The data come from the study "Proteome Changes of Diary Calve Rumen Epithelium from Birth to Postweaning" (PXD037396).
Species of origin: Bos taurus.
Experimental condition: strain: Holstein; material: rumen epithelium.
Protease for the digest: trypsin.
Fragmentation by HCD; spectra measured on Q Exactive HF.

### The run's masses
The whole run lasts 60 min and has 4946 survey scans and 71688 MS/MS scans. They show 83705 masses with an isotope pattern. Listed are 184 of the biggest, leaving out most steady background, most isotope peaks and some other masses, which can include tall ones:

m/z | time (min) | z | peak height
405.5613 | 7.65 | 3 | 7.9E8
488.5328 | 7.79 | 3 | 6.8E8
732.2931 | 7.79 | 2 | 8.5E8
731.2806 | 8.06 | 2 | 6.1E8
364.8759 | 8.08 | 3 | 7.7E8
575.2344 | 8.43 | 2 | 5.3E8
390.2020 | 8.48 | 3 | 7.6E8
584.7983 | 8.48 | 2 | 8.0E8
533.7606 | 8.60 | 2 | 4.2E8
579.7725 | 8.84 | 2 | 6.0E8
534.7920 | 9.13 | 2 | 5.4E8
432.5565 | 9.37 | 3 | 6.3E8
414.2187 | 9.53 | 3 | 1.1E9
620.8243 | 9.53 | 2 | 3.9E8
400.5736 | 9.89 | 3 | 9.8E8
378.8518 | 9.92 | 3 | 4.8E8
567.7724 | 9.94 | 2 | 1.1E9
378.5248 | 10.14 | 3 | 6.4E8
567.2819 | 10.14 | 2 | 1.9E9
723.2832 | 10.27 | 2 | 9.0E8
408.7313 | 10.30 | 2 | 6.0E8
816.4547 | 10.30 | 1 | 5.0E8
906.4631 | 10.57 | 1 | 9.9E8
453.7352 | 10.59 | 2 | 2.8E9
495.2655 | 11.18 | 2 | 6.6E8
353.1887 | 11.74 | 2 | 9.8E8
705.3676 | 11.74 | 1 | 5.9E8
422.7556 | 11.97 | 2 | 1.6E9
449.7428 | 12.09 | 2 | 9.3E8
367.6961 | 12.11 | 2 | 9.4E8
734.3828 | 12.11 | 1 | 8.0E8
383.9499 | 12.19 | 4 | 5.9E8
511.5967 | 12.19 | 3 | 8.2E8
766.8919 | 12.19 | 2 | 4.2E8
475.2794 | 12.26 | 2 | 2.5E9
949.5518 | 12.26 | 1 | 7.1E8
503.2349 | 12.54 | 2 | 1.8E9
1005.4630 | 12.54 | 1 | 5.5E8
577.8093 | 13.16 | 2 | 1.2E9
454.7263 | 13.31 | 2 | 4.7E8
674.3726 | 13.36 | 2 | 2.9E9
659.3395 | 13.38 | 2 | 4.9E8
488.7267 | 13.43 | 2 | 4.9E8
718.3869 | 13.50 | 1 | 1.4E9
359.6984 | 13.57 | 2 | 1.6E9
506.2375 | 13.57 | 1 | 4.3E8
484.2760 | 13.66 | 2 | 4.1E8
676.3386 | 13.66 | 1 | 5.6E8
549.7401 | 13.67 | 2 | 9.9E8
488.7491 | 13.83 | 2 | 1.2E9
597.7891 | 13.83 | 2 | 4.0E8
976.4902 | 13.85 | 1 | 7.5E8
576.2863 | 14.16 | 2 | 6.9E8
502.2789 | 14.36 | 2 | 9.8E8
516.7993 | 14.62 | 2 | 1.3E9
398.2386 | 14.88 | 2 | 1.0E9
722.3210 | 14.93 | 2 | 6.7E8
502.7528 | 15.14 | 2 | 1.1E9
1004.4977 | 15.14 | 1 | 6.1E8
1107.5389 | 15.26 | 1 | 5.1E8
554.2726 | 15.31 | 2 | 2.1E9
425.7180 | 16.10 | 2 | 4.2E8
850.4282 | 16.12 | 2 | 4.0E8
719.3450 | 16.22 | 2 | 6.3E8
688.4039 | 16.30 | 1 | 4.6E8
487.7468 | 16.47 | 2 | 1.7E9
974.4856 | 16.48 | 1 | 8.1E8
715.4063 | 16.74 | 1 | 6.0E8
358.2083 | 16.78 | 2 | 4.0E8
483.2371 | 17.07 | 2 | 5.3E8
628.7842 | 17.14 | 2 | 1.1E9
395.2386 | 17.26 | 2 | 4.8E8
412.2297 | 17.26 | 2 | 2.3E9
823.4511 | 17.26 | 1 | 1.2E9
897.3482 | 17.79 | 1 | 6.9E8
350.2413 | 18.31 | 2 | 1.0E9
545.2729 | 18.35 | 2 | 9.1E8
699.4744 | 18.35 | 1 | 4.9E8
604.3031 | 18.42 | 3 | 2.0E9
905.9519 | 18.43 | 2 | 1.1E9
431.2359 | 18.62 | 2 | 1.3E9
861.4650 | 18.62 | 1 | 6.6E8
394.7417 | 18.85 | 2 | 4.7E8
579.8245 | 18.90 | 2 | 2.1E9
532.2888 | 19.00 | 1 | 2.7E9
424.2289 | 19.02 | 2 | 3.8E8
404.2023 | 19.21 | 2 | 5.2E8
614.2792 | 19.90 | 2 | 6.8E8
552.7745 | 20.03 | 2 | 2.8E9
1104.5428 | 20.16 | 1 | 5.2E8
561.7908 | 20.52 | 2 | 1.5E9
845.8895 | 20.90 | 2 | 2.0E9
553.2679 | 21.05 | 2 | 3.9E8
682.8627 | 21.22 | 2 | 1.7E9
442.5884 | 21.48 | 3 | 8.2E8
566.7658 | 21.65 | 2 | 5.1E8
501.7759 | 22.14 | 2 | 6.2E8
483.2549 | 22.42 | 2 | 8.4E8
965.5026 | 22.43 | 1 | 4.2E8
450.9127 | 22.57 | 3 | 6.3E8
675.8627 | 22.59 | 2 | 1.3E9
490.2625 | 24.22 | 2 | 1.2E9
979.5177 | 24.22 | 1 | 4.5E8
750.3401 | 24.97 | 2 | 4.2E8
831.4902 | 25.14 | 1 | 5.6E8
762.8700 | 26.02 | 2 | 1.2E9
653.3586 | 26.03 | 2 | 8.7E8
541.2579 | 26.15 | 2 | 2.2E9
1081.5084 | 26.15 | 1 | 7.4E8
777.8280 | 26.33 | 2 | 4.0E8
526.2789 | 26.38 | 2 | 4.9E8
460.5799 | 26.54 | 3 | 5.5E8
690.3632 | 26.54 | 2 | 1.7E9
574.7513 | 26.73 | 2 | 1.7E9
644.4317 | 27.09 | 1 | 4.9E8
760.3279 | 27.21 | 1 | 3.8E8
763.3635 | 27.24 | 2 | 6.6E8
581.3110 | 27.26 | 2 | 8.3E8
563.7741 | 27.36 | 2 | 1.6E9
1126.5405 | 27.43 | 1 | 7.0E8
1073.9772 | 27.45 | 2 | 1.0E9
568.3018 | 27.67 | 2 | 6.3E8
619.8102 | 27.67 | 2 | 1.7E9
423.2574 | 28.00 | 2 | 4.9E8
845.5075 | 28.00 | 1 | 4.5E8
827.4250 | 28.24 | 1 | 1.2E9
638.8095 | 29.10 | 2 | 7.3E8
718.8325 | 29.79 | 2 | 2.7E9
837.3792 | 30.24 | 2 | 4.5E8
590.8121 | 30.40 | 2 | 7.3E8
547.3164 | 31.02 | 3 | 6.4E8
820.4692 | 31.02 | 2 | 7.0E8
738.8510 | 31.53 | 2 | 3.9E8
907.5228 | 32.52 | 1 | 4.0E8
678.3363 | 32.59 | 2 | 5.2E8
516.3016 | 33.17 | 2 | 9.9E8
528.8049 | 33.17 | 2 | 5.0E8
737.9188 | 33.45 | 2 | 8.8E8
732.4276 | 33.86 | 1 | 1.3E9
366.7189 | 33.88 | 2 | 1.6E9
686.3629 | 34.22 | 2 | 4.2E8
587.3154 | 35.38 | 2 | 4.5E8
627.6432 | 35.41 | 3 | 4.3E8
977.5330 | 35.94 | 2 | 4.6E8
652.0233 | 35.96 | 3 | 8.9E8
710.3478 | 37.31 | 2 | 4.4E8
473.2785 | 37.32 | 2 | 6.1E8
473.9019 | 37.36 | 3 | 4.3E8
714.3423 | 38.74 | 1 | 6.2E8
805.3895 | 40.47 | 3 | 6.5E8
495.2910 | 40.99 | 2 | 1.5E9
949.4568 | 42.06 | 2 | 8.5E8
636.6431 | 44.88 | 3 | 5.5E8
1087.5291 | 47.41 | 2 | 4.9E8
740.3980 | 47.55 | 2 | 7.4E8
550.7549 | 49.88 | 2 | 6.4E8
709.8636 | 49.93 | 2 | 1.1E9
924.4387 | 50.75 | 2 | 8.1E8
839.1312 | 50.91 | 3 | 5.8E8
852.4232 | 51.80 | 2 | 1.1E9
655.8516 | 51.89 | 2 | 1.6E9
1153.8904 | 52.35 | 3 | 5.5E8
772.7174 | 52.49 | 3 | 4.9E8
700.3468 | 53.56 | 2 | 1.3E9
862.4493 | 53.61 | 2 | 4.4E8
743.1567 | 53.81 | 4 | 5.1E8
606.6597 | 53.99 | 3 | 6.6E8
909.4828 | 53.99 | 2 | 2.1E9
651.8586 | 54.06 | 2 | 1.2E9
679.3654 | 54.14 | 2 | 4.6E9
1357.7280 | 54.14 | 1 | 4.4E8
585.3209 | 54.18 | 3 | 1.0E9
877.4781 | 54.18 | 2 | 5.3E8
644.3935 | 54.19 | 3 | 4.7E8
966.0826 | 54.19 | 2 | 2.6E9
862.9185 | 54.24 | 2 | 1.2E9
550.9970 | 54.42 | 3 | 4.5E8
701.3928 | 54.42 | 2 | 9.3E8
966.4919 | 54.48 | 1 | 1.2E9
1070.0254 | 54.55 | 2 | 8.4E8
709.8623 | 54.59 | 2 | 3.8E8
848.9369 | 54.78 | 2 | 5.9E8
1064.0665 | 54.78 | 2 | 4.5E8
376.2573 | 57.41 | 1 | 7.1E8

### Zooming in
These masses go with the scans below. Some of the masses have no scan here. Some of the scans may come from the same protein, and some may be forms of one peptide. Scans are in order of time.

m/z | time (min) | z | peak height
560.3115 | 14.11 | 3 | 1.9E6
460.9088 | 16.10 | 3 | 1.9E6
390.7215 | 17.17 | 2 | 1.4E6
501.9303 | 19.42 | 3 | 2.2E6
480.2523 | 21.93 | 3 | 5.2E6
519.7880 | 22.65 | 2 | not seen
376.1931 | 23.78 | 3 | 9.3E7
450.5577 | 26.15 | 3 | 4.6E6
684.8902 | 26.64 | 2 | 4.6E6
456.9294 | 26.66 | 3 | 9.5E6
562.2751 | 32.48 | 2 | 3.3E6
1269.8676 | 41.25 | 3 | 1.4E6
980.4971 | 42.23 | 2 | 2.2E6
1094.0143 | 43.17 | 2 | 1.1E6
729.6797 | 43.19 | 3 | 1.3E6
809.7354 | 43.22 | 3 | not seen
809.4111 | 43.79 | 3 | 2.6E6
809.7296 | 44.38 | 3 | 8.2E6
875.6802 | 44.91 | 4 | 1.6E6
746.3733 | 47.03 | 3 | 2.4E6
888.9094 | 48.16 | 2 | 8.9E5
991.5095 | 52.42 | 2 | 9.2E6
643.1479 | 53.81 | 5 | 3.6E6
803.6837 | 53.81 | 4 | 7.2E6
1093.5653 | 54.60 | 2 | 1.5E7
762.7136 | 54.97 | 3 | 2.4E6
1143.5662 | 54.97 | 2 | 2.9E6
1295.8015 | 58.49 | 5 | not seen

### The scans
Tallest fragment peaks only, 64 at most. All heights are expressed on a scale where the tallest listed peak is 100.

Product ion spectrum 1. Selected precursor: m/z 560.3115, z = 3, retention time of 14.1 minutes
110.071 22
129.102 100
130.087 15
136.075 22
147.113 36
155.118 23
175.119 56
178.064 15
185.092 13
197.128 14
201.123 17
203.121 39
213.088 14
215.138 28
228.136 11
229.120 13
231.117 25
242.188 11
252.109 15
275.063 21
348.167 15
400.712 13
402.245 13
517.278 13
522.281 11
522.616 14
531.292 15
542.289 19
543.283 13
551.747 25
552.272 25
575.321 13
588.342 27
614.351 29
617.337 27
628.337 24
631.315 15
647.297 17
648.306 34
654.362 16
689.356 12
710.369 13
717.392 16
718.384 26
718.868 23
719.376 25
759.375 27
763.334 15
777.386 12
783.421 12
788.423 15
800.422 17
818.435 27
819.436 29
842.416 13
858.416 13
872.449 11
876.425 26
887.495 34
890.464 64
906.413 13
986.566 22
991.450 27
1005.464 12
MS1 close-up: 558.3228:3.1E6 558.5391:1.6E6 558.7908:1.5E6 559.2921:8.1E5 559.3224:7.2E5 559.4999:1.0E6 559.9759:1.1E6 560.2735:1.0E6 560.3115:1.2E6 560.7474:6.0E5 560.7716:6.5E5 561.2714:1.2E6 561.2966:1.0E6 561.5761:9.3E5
Annotated peaks: y1 (147.113) | y7 (788.423) | y8 (887.495) | y9 (986.566) | y10++ (575.321) | y12++ (654.362) | y13++ (718.868) | y14+++ (522.281) | b2 (242.188) | y1-H2O (129.102) | y1-NH3 (130.087) | y2-NH3 (201.123) | y13-NH3++ (710.369) | b11-NH3++ (628.337) | Imm-Y (136.075) | y14+++ M+1 (522.616) | y13++ M+1 (719.376)
Leading candidate: LKETGYVVERPSTAK picked at isotope +1 [99%]
Source protein: MGC139150 protein (MGC139150, A5D7B8)

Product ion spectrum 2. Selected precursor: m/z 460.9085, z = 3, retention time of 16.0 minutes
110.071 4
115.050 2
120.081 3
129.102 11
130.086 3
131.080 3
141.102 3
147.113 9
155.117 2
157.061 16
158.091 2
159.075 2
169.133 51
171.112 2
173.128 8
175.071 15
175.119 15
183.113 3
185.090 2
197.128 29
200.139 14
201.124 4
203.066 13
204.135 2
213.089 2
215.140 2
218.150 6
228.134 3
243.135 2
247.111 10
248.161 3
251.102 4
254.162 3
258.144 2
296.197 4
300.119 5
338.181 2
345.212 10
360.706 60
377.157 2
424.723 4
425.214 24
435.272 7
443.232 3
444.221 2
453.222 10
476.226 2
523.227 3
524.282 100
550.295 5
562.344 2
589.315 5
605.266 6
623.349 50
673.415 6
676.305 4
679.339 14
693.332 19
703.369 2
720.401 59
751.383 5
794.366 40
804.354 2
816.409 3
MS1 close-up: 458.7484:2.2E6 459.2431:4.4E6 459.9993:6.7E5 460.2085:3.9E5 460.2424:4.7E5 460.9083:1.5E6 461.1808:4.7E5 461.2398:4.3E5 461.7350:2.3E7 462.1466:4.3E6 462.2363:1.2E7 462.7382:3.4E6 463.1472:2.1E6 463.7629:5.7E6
Annotated peaks: no assignments
Leading candidate: no peptide assigned

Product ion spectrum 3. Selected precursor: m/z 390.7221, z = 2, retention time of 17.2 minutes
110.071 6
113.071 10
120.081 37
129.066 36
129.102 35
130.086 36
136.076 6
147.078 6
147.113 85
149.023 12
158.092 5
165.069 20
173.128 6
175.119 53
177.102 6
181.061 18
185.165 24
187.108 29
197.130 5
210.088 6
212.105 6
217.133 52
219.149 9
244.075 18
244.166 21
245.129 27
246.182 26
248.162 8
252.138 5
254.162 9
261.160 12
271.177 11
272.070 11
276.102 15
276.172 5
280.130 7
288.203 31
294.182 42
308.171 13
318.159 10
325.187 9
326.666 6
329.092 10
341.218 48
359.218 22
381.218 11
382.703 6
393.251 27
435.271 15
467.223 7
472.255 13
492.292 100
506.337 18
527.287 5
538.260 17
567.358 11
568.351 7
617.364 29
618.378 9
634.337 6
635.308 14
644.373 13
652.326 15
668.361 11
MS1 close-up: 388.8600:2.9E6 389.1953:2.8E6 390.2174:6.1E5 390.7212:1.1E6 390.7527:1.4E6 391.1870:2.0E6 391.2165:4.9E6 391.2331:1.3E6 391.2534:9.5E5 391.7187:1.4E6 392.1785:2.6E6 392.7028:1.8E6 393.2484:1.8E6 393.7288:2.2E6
Annotated peaks: y1 (147.113) | y2 (294.182) | y3 (393.251) | y4 (506.337) | y1-H2O (129.102) | y1-NH3 (130.086) | y2-H2O (276.172) | p-H2O++ (381.218) | Imm-F (120.081)
Leading candidate: DASLVFK picked at isotope +1 [75%]

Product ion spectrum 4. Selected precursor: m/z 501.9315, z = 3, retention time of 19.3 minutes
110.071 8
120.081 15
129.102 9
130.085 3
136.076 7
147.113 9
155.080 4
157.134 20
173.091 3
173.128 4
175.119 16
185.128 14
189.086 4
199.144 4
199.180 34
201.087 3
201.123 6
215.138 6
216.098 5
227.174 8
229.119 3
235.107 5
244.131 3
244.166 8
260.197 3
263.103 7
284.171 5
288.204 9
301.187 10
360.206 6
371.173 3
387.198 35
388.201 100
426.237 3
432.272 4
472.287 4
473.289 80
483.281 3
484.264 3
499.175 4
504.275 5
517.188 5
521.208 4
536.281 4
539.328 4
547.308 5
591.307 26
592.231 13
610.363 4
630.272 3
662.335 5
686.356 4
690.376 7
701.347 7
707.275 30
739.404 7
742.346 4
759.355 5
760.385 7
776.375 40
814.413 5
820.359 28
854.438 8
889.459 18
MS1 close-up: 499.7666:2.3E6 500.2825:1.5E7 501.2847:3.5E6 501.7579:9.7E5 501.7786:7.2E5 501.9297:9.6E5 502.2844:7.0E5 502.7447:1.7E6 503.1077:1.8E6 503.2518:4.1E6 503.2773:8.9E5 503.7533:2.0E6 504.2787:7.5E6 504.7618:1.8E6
Annotated peaks: y1 (175.119) | y2 (288.204) | y4 (504.275) | y5 (591.307) | y6 (690.376) | b2 (216.098) | b6 (686.356) | b7 (814.413) | y4-NH3++ (244.131)
Leading candidate: SQDKLNQVSSEIR [90%]
Source protein: Very-long-chain 3-oxoacyl-CoA reductase (HSD17B12, F6RBM0)

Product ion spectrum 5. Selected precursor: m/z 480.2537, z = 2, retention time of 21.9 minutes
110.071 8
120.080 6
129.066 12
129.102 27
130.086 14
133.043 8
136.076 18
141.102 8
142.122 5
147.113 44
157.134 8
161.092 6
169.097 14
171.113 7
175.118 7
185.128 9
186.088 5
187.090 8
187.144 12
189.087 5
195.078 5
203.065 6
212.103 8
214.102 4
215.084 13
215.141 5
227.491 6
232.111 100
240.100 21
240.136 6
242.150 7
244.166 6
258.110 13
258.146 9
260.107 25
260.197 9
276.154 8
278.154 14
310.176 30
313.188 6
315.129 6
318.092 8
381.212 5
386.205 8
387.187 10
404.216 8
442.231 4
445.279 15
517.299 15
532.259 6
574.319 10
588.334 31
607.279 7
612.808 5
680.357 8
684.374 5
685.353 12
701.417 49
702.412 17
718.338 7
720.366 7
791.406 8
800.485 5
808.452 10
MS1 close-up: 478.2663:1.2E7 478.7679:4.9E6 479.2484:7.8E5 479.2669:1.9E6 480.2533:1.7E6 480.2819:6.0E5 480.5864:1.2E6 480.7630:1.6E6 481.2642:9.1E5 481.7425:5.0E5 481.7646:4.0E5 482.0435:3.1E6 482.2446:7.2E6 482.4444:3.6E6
Annotated peaks: y1 (175.118) | y5 (607.279) | y6 (720.366) | y7 (791.406) | b2 (169.097) | b3 (240.136) | a2 (141.102)
Leading candidate: APALEAMTR [75%]; EEIEAQIK [10%]
Source protein: Dynamin-binding protein (DNMBP, A0AAA9TUG8), if the peptide is right

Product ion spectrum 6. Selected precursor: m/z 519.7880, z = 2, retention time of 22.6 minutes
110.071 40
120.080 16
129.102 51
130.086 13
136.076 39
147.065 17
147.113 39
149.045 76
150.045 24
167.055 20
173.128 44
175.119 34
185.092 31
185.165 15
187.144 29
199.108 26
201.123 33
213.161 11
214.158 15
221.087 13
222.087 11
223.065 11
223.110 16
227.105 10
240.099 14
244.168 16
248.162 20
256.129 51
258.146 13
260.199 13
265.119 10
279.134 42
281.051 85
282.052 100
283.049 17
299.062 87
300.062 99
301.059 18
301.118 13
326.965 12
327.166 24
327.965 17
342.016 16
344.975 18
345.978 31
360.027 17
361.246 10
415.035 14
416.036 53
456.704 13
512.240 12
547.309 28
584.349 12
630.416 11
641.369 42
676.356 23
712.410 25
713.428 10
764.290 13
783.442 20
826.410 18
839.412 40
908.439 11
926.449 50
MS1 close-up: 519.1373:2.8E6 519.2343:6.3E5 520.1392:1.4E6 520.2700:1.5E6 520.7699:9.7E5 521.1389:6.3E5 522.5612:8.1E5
Annotated peaks: y1 (175.119) | y6 (584.349) | y7 (641.369) | y8 (712.410) | y9 (783.442) | b2 (185.092) | b3 (256.129) | b4 (327.166)
Leading candidate: (+42.01)-AAAAAGPVAAAR [90%]
Source protein: a variant or close relative of Protein SGT1 homolog (SUGT1, Q2KIK0)
Looks chimeric with: LSYEGELTK (2+, m/z 520.27): y1 (147.113) | b2 (201.123) | y2 (248.162) | y3 (361.246) | y5 (547.309) | y7 (839.412) | y8 (926.449)

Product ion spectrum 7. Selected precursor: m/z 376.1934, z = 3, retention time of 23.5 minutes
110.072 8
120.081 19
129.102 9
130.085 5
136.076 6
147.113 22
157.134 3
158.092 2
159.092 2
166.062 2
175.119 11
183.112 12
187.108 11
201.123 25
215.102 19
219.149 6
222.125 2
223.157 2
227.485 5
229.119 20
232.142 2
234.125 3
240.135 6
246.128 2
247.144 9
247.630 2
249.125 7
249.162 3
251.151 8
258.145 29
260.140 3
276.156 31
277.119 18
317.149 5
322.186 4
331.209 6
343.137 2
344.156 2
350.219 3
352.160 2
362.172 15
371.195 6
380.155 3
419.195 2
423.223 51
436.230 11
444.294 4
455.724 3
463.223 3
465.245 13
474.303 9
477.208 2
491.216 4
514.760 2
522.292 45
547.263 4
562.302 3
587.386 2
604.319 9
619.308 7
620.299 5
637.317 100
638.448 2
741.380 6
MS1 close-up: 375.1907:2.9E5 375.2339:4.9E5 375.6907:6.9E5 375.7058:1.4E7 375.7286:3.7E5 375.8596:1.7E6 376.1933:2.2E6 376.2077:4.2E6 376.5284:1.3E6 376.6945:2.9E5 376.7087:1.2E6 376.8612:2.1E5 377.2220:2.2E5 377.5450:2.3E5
Annotated peaks: no assignments
Leading candidate: not identified

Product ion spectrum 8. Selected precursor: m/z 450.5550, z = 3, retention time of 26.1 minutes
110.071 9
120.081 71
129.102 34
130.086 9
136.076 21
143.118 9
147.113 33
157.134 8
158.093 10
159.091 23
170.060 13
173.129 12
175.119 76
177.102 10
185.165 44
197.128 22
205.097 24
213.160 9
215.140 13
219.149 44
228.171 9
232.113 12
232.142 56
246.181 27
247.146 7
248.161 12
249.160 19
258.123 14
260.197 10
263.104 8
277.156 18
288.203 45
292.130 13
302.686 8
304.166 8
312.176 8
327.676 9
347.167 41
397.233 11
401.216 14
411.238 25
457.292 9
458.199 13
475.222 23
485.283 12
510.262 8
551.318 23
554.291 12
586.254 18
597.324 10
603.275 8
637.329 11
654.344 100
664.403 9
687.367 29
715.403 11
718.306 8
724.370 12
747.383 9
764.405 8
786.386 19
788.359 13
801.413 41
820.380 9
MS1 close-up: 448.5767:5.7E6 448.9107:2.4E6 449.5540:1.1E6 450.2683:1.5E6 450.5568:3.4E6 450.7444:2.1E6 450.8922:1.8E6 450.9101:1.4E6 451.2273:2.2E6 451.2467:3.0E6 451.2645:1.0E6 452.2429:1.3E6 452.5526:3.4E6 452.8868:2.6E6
Annotated peaks: y1 (175.119) | y2 (232.142) | y3 (347.167) | y4 (475.222) | y5 (603.275) | y6 (718.306) | b2 (228.171) | b4 (485.283) | b6 (747.383) | y1-NH3 (158.093) | y4-NH3 (458.199) | y5-NH3 (586.254) | a4 (457.292) | Imm-F (120.081) | Imm-W (159.091)
Leading candidate: KVAWFDQQN(+0.98)GR [99%]
Source protein: H1.10 linker histone (H1-10, F1MMU4)

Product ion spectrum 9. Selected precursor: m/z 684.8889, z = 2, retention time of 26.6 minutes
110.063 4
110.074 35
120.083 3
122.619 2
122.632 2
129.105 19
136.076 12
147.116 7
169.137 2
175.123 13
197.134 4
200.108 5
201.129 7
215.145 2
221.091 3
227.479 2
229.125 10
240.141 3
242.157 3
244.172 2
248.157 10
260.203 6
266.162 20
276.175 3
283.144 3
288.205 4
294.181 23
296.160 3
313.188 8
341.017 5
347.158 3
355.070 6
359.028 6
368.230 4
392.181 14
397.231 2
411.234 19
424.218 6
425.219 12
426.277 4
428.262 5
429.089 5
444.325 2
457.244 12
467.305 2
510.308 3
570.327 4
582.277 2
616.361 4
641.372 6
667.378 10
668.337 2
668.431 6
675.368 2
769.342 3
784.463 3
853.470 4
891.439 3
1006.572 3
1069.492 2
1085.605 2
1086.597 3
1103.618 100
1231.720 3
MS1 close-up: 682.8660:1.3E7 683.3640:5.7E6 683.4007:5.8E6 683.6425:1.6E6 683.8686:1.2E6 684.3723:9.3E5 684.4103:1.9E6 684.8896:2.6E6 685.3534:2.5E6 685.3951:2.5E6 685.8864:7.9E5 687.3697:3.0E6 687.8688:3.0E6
Annotated peaks: y9 (1006.572) | y10 (1103.618) | y11 (1231.720) | y11++ (616.361) | b2 (266.162) | y10-H2O (1085.605) | y10-NH3 (1086.597) | int KPS (313.188) | Imm-H (110.074) | Imm-F (120.083)
Leading candidate: HKPSSNILFLGR [90%]
Source protein: Leukocyte elastase inhibitor (SERPINB1, Q1JPB0)

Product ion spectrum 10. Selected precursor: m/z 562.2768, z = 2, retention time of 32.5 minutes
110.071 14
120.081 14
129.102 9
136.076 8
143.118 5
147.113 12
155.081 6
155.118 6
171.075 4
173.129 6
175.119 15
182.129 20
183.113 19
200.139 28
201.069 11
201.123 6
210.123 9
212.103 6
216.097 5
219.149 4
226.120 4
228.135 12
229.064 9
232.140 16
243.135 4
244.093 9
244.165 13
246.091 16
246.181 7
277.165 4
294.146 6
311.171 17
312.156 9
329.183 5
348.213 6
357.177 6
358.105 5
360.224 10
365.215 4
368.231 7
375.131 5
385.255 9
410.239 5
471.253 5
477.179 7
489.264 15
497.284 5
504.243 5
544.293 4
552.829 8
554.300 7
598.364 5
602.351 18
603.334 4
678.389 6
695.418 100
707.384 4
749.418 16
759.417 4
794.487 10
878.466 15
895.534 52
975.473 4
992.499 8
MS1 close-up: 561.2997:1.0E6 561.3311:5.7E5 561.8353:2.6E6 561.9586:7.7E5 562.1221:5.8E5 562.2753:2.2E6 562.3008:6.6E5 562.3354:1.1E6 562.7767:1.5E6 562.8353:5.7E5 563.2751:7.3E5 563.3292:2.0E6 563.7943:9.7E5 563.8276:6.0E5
Annotated peaks: y1 (147.113) | y2 (246.181) | y3 (360.224) | y4 (489.264) | y5 (602.351) | y6 (749.418) | y7 (878.466) | y8 (992.499) | b2 (246.091) | b3 (375.131) | y1-H2O (129.102) | y4-H2O (471.253) | y8-NH3 (975.473) | b2-NH3 (229.064) | b3-NH3 (358.105) | int LEN (357.177) | int NEFL (504.243) | Imm-F (120.081)
Leading candidate: MNEFLENVK [99%]
Source protein: Nipsnap homolog 3A (NIPSNAP3A, G3X6L8)
Looks chimeric with: QVTVPNVPIR (2+, m/z 561.83): y1 (175.119) | b2 (228.135) | b3 (329.183) | y3 (385.255) | y5 (598.364) | y6 (695.418) | y7 (794.487) | y8 (895.534)

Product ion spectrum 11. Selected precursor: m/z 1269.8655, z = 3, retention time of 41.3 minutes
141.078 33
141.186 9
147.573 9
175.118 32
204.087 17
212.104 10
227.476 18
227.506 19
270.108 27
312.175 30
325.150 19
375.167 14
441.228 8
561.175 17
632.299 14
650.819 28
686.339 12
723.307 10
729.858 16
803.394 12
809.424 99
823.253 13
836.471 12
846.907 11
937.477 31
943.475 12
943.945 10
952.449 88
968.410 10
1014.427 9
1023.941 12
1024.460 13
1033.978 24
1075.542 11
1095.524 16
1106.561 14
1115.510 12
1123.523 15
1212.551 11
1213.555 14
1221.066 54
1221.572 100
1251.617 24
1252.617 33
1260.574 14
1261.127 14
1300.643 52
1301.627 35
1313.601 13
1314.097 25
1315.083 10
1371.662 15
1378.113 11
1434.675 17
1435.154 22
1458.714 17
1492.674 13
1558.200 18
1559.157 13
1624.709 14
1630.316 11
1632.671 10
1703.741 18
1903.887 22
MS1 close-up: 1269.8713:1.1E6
Annotated peaks: y1 (175.118) | y2 (312.175) | y3 (441.228) | y7 (809.424) | y8 (937.477) | y11 (1300.643) | y11++ (650.819) | y12 (1371.662) | y12++ (686.339) | y13 (1458.714) | y13++ (729.858) | y14++ (803.394) | y15++ (846.907) | y17 (1903.887) | y17++ (952.449) | y18++ (1033.978) | y19++ (1115.510) | y21++ (1221.572) | y24++ (1314.097) | y25++ (1378.113) | y26++ (1435.154) | y27++ (1492.674) | y28++ (1558.200) | y30++ (1703.741) | b3 (270.108) | b5 (561.175) | b7 (823.253) | y17-NH3++ (943.945) | y21-H2O++ (1212.551) | int PN (212.104) | int YPN (375.167)
Leading candidate: DGPMC(+57.02)MMDNQGGAPN(+0.98)YYPNSFSAPEHQPSALEHR picked at isotope +1 [40%]; DGPMC(+57.02)MMDNQ(+0.98)GGAPNYYPNSFSAPEHQPSALEHR picked at isotope +1 [30%]; DGPMC(+57.02)MMDN(+0.98)QGGAPNYYPNSFSAPEHQPSALEHR picked at isotope +1 [15%]
Source protein: Catalase (CAT, P00432)

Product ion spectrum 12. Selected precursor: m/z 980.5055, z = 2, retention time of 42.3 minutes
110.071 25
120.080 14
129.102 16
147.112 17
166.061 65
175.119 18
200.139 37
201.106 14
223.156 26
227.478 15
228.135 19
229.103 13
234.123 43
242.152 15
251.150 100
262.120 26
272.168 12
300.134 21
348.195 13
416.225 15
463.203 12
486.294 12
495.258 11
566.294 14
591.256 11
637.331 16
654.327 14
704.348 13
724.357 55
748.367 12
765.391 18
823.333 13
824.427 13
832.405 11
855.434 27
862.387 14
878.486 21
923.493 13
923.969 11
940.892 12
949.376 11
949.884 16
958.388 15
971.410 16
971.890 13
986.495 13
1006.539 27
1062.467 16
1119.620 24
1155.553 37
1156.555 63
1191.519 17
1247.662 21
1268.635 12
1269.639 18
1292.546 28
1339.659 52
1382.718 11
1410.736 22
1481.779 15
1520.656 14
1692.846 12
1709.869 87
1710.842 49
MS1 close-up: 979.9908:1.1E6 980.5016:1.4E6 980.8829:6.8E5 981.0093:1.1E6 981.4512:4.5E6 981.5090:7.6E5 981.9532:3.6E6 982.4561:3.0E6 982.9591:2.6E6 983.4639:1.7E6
Annotated peaks: y1 (147.112) | y4 (495.258) | y5 (566.294) | y6 (637.331) | y7 (765.391) | y9 (1006.539) | y10 (1119.620) | y11 (1247.662) | y12 (1410.736) | y13 (1481.779) | y15 (1709.869) | y15++ (855.434) | y16++ (923.969) | b2 (251.150) | y1-H2O (129.102) | y7-NH3 (748.367) | y15-NH3 (1692.846) | a2 (223.156) | int PMAY (463.203) | int PMAYQL (704.348) | Imm-H (110.071) | Imm-F (120.080)
Leading candidate: IHPMAYQLQLQAASNFK [99%]
Source protein: Casein kinase II subunit beta (CSNK2B, P67868)

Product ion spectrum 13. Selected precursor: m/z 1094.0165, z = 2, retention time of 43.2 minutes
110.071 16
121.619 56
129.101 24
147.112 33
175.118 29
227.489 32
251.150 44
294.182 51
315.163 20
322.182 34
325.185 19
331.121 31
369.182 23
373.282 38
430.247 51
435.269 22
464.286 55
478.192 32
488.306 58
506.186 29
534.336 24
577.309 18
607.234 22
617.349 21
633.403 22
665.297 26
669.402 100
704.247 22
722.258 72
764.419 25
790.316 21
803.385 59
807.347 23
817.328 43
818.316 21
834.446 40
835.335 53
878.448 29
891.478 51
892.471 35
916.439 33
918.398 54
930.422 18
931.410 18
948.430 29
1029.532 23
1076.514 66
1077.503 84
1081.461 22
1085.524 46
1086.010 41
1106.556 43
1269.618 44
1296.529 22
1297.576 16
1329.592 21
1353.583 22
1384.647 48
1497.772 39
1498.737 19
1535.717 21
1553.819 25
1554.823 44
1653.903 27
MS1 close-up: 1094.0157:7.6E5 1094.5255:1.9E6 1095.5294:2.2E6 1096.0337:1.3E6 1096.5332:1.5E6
Annotated peaks: y1 (147.112) | y2 (294.182) | y4 (464.286) | y7 (834.446) | y8 (891.478) | y10 (1106.556) | y11 (1269.618) | y12 (1384.647) | b3 (315.163) | b7 (803.385) | b8 (918.398) | b9 (1081.461) | b11 (1296.529) | b12 (1353.583) | y1-H2O (129.101)
Leading candidate: KADSC(+57.02)QLDYSQGPC(+57.02)LGLFK [99%]
Source protein: Protein AMBP (AMBP, P00978)

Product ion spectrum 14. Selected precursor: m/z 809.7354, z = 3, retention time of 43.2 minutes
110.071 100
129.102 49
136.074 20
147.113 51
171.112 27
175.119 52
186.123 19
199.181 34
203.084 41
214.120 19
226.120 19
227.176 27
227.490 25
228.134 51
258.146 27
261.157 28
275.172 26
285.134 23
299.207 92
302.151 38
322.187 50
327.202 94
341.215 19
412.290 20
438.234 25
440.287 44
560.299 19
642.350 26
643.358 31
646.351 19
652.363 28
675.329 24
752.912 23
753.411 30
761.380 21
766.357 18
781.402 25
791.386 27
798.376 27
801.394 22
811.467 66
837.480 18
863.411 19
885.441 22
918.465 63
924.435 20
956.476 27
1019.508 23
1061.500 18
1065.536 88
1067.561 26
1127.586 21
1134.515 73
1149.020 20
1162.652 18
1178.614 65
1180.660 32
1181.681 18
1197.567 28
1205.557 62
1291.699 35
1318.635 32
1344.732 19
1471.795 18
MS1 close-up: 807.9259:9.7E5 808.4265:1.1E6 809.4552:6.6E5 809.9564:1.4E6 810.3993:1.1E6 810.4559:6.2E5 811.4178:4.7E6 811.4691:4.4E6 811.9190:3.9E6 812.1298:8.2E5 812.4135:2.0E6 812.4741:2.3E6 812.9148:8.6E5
Annotated peaks: y1 (147.113) | y2 (261.157) | y5 (560.299) | y6 (675.329) | y8++ (438.234) | b3 (322.187) | y1-H2O (129.102) | Imm-H (110.071)
Leading candidate: ALHFEGVEIHSGFQSLN(+0.98)ADINK [55%]
Source protein: Leukocyte elastase inhibitor (SERPINB1, Q1JPB0), if the peptide is right

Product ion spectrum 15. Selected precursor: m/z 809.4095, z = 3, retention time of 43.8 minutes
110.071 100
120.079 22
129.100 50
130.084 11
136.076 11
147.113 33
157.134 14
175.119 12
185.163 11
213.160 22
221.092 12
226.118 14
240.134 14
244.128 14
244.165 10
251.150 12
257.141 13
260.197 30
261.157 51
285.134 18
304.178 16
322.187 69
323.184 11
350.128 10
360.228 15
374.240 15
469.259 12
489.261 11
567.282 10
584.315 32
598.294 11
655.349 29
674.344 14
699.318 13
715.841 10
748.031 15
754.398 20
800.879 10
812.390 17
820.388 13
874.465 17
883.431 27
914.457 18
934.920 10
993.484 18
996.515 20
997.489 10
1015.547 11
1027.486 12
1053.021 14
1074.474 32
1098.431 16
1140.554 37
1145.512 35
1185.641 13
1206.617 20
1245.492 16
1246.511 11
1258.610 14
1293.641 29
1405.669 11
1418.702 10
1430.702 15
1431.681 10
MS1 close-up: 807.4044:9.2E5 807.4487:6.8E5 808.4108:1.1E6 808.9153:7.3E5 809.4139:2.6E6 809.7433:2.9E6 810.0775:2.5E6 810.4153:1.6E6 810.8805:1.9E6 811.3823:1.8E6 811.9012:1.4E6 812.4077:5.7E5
Annotated peaks: y1 (147.113) | y2 (261.157) | y3 (374.240) | y4 (489.261) | y6 (674.344) | y8 (874.465) | y11 (1206.617) | y12 (1293.641) | y13 (1430.702) | y13++ (715.841) | y19++ (1053.021) | y20+++ (748.031) | b3 (322.187) | b4 (469.259) | b5 (598.294) | b7 (754.398) | b8 (883.431) | b9 (996.515) | b10++ (567.282) | b15++ (820.388) | b21++ (1140.554) | y1-NH3 (130.084) | y2-NH3 (244.128) | b3-H2O (304.178) | a2 (157.134) | int LH (251.150) | int HF-CO (257.141) | int HF (285.134) | Imm-H (110.071) | Imm-F (120.079)
Leading candidate: ALHFEGVEIHSGFQSLNADINK [99%]
Source protein: Leukocyte elastase inhibitor (SERPINB1, Q1JPB0)
Looks chimeric with: LVFLAC(+57.02)C(+57.02)VAPTNPR (2+, m/z 809.41): y1 (175.119) | b2 (213.160) | b3 (360.228) | y5 (584.315) | y6 (655.349) | y8 (914.457) | y9 (1074.474) | y10 (1145.512) | y11 (1258.610) | y12 (1405.669)

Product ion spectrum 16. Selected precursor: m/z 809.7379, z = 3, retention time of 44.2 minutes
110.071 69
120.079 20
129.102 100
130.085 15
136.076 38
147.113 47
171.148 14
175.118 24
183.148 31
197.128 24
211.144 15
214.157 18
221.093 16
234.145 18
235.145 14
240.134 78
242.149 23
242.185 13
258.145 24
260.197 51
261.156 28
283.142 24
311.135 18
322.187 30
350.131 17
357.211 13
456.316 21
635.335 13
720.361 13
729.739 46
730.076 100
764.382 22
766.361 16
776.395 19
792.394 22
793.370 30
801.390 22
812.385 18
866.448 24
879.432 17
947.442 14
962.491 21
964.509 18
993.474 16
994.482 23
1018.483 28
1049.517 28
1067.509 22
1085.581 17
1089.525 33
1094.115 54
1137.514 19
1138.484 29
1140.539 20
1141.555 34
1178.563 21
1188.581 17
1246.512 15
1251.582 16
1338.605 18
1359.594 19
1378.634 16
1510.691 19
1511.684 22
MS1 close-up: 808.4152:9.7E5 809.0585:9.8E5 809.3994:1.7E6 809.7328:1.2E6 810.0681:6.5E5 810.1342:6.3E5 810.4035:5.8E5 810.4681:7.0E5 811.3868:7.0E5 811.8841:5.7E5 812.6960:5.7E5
Annotated peaks: no assignments
Leading candidate: unidentified

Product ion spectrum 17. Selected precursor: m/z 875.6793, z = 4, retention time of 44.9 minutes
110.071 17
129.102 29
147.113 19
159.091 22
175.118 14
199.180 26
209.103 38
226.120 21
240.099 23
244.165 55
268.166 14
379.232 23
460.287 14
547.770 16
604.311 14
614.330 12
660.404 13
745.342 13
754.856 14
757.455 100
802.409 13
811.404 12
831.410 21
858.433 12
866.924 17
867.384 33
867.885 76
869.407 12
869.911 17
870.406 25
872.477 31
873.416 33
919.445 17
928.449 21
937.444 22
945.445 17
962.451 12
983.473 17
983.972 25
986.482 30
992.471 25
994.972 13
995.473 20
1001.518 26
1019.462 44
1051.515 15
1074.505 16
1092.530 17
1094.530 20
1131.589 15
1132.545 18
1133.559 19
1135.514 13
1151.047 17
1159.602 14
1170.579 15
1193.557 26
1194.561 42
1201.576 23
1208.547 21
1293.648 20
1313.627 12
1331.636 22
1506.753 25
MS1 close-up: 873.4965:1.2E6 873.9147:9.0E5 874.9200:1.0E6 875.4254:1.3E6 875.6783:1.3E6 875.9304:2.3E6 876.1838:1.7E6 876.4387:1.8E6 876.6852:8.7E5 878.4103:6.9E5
Annotated peaks: no assignments
Leading candidate: none found

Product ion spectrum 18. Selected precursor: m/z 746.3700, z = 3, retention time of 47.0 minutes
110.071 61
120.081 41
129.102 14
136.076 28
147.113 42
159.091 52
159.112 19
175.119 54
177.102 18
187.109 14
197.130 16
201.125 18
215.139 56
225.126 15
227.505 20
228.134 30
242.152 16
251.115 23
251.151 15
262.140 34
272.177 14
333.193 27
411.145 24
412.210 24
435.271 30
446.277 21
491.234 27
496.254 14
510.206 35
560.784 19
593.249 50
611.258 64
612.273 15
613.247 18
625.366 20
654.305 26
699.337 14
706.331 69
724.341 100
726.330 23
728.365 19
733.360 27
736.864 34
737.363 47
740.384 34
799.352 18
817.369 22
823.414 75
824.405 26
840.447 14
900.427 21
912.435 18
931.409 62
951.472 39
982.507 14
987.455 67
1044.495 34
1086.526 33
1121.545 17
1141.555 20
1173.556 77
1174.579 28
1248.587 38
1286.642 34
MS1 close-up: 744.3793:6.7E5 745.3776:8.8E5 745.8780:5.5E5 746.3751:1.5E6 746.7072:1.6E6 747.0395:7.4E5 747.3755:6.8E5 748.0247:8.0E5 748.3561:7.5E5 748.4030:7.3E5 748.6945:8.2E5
Annotated peaks: y1 (147.113) | y2 (262.140) | y5 (625.366) | y6 (740.384) | y7 (900.427) | y8 (987.455) | y9 (1086.526) | y10 (1173.556) | y11 (1286.642) | b2 (251.115) | b3 (411.145) | b4 (510.206) | b5 (611.258) | b6 (724.341) | b7 (823.414) | b7++ (412.210) | b8 (951.472) | y1-H2O (129.102) | y12-NH3++ (699.337) | b5-H2O (593.249) | b6-H2O (706.331) | int SV-CO (159.112) | int SV (187.109) | int TL-H2O (197.130) | int VT (201.125) | int TL (215.139) | int VQ (228.134) | int QL (242.152) | int HL (251.151) | Imm-H (110.071)
Leading candidate: (+42.01)-AHC(+57.02)VTLVQLSVSC(+57.02)DHLIDK [99%]
Source protein: Copine-1 (CPNE1, Q08DB4)

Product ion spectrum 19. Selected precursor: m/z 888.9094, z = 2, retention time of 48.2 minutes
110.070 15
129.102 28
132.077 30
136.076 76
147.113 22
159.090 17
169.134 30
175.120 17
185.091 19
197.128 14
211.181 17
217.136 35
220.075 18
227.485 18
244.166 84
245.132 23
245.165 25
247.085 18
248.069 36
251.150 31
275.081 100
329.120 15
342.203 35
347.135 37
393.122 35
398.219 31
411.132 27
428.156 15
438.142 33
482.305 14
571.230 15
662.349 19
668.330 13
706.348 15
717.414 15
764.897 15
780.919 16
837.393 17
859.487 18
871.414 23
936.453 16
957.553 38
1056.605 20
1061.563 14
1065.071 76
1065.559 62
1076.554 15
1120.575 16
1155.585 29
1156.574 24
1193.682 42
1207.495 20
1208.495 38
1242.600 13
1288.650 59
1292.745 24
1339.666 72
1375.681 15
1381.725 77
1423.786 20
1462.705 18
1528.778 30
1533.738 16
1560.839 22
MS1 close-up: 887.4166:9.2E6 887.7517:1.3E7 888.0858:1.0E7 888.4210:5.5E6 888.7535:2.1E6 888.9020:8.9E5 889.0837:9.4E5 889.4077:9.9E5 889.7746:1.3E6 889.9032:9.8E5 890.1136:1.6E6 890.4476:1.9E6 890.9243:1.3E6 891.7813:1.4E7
Annotated peaks: y1 (147.113) | y2 (244.166) | y5 (668.330) | y9 (1155.585) | y10 (1242.600) | y11 (1339.666) | b2 (275.081) | b3 (438.142) | y1-H2O (129.102) | a2 (247.085) | Imm-Y (136.076)
Leading candidate: NC(+57.02)YPSPLNYYNFPK [99%]
Source protein: Methionine aminopeptidase 1 (METAP1, A6QLA4)
Looks chimeric with: C(+57.02)SYQPSVEGVHMVHVTFAGVPIPR (3+, m/z 889.77): y1 (175.120) | b2 (248.069) | b3 (411.132) | y4 (482.305) | y9 (957.553) | y11 (1193.682) | y12 (1292.745) | y13 (1423.786) | y14 (1560.839)

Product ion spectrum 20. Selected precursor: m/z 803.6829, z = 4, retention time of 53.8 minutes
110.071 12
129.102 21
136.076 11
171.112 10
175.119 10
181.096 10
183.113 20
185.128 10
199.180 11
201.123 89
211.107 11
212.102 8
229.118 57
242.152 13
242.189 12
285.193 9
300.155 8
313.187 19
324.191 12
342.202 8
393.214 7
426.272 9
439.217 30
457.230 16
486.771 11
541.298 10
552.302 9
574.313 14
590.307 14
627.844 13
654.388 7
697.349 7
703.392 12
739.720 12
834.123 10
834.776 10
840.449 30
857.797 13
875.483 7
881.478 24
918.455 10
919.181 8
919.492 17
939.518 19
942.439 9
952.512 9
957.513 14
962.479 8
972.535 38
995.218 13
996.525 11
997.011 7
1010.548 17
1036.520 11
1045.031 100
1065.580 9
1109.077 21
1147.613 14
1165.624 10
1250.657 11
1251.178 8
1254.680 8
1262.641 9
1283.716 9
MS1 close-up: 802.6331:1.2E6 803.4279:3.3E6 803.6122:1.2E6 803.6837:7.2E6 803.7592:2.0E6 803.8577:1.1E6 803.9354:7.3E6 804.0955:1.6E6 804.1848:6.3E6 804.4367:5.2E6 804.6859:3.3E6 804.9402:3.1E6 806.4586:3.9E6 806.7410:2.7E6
Annotated peaks: y1 (175.119) | y5 (590.307) | y6 (703.392) | y7 (840.449) | y8 (939.518) | y9 (1010.548) | y10 (1147.613) | y10++ (574.313) | y11 (1262.641) | y16++ (918.455) | y19++ (1045.031) | y20++ (1109.077) | y20+++ (739.720) | y21++ (1165.624) | y23++ (1250.657) | y23+++ (834.123) | y24+++ (857.797) | y25+++ (881.478) | y26+++ (919.181) | y27+++ (957.513) | y28+++ (995.218) | b2 (229.118) | b3 (342.202) | b4 (457.230) | y19-NH3++ (1036.520) | b2-H2O (211.107) | b3-H2O (324.191) | b4-H2O (439.217) | b5-H2O (552.302) | a2 (201.123) | int GL (171.112) | int IA (185.128) | int AGL (242.152) | int IK (242.189) | int DIA (300.155) | int IAAG (313.187) | Imm-H (110.071)
Leading candidate: EVLDIAAGLIKPGVTTEEIDHAVHLAC(+57.02)IAR [99%]
Source protein: Methionine aminopeptidase 1 (METAP1, A6QLA4)

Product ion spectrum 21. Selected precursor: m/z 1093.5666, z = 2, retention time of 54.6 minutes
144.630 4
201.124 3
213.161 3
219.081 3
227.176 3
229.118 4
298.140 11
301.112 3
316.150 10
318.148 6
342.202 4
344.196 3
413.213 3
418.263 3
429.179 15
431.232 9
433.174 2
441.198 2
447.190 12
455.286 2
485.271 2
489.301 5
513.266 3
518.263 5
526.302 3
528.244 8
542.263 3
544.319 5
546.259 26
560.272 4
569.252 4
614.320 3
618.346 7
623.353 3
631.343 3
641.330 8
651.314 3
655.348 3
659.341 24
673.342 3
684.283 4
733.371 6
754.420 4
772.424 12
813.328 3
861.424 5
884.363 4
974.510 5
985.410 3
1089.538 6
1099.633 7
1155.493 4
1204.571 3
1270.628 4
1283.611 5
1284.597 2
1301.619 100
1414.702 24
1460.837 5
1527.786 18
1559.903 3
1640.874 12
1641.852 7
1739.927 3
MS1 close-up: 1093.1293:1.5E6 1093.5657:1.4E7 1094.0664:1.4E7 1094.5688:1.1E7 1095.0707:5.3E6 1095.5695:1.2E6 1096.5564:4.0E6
Annotated peaks: y4 (418.263) | y5 (489.301) | y6 (618.346) | y7 (733.371) | y8 (861.424) | y9 (974.510) | y10 (1089.538) | y11 (1204.571) | y12 (1301.619) | y12++ (651.314) | y13 (1414.702) | y14 (1527.786) | y15 (1640.874) | y16 (1739.927) | b2 (229.118) | b3 (316.150) | b4 (447.190) | b5 (546.259) | b6 (659.341) | b7 (772.424) | y12-H2O (1283.611) | y12-NH3 (1284.597) | b3-H2O (298.140) | b4-H2O (429.179) | b5-H2O (528.244) | b6-H2O (641.330) | b7-H2O (754.420) | a2 (201.124) | a5 (518.263) | a6 (631.343) | int VI (213.161) | int SM (219.081) | int IL (227.176) | int SMV (318.148) | int MVI (344.196) | int LSMV (431.232) | int LPDD (441.198) | int PDDIQ (569.252) | int PDDIQD (684.283)
Leading candidate: DLSMVILLPDDIQDEATGLK [99%]
Source protein: Leukocyte elastase inhibitor (SERPINB1, Q1JPB0)

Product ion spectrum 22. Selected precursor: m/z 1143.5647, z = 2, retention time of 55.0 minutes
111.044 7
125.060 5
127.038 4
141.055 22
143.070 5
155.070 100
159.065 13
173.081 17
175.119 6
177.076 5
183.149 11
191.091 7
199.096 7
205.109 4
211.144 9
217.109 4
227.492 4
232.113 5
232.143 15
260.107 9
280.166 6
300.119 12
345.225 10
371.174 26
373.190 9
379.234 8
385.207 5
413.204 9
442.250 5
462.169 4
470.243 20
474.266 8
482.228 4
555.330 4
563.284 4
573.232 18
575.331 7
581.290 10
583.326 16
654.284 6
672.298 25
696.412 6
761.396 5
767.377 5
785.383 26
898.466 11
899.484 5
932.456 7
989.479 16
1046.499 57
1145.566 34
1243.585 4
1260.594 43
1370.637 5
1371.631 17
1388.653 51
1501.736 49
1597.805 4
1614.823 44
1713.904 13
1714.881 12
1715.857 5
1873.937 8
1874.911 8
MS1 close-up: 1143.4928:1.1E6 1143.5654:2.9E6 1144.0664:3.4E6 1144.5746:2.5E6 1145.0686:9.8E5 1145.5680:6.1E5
Annotated peaks: y1 (175.119) | y2 (232.143) | y3 (345.225) | y4 (474.266) | y6 (761.396) | y8 (932.456) | y9 (989.479) | y10 (1046.499) | y11 (1145.566) | y12 (1260.594) | y13 (1388.653) | y14 (1501.736) | y15 (1614.823) | y16 (1713.904) | y17 (1873.937) | b3 (300.119) | b4 (413.204) | b5 (573.232) | b6 (672.298) | b7 (785.383) | b8 (898.466) | y13-H2O (1370.637) | y13-NH3 (1371.631) | y15-NH3 (1597.805) | b6-H2O (654.284) | b7-H2O (767.377) | a4 (385.207) | int PL-CO (183.149) | int PL (211.144) | int C(+57.02)V-CO (232.113) | int C(+57.02)V (260.107) | int PLC(+57.02) (371.174) | int LC(+57.02)V (373.190) | int PLC(+57.02)V (470.243) | int PLC(+57.02)VL (583.326) | int PLC(+57.02)VLL (696.412)
Leading candidate: SDPLC(+57.02)VLLQDVGGGNWTELGR [99%]
Source protein: Copine-1 (CPNE1, Q08DB4)

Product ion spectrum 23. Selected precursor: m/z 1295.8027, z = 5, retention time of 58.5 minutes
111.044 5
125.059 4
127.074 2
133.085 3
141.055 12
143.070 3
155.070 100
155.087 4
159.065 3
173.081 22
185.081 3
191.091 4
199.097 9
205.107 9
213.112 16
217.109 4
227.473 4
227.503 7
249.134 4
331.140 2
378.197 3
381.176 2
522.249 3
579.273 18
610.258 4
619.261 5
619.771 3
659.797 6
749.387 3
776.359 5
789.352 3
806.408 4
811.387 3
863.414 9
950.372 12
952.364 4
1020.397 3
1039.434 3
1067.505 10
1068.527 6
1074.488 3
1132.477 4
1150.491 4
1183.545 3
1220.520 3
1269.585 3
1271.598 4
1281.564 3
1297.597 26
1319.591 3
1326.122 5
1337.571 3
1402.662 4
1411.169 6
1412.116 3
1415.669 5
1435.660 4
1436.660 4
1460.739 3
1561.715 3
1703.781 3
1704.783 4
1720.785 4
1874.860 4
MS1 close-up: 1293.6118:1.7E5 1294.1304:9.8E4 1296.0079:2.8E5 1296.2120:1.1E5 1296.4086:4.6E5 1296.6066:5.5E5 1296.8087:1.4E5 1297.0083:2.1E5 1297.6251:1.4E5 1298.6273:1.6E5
Annotated peaks: no assignments
Leading candidate: no peptide assigned

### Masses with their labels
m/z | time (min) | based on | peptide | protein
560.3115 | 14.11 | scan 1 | LKETGYVVERPSTAK picked at isotope +1 | MGC139150 protein (A5D7B8)
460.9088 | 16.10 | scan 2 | unknown | -
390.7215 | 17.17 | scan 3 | DASLVFK picked at isotope +1 (uncertain) | -
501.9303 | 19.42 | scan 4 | SQDKLNQVSSEIR | HSD17B12
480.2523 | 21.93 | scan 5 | APALEAMTR (uncertain) | DNMBP, if the peptide is right
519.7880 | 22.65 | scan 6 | (+42.01)-AAAAAGPVAAAR | a variant or close relative of SUGT1
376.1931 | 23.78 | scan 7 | unknown | -
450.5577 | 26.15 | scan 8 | KVAWFDQQN(+0.98)GR | H1-10
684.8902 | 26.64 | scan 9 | HKPSSNILFLGR | SERPINB1
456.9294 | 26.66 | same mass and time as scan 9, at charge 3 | HKPSSNILFLGR | SERPINB1
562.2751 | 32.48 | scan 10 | MNEFLENVK | NIPSNAP3A
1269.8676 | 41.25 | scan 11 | DGPMC(+57.02)MMDNQGGAPN(+0.98)YYPNSFSAPEHQPSALEHR picked at isotope +1 (uncertain) | CAT
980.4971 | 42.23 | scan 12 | IHPMAYQLQLQAASNFK | CSNK2B
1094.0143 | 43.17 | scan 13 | KADSC(+57.02)QLDYSQGPC(+57.02)LGLFK | AMBP
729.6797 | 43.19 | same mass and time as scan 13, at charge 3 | KADSC(+57.02)QLDYSQGPC(+57.02)LGLFK | AMBP
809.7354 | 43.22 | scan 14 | ALHFEGVEIHSGFQSLN(+0.98)ADINK (uncertain) | SERPINB1, if the peptide is right
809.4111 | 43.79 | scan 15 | ALHFEGVEIHSGFQSLNADINK | SERPINB1
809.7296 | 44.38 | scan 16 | unknown | -
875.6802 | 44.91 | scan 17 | unknown | -
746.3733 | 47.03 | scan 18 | (+42.01)-AHC(+57.02)VTLVQLSVSC(+57.02)DHLIDK | CPNE1
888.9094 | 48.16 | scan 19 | NC(+57.02)YPSPLNYYNFPK | METAP1
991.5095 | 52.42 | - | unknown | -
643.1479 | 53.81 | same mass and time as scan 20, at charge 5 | EVLDIAAGLIKPGVTTEEIDHAVHLAC(+57.02)IAR | METAP1
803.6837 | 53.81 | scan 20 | EVLDIAAGLIKPGVTTEEIDHAVHLAC(+57.02)IAR | METAP1
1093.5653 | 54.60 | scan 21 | DLSMVILLPDDIQDEATGLK | SERPINB1
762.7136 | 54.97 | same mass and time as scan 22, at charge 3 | SDPLC(+57.02)VLLQDVGGGNWTELGR | CPNE1
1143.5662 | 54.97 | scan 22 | SDPLC(+57.02)VLLQDVGGGNWTELGR | CPNE1
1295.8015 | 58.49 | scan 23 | unknown | -

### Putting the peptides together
- Scans 9, 15 and 21: 3 peptides of Leukocyte elastase inhibitor (SERPINB1, Q1JPB0). These scans cover residues 57-78, 224-243 and 362-373 of its 377 residues. Scan 14 may belong here too.
- Scans 18 and 22: 2 peptides of Copine-1 (CPNE1, Q08DB4). These scans cover residues 2-20 and 26-46 of its 537 residues.
- Scans 19 and 20: 2 peptides of Methionine aminopeptidase 1 (METAP1, A6QLA4). These scans cover residues 148-191 of its 386 residues.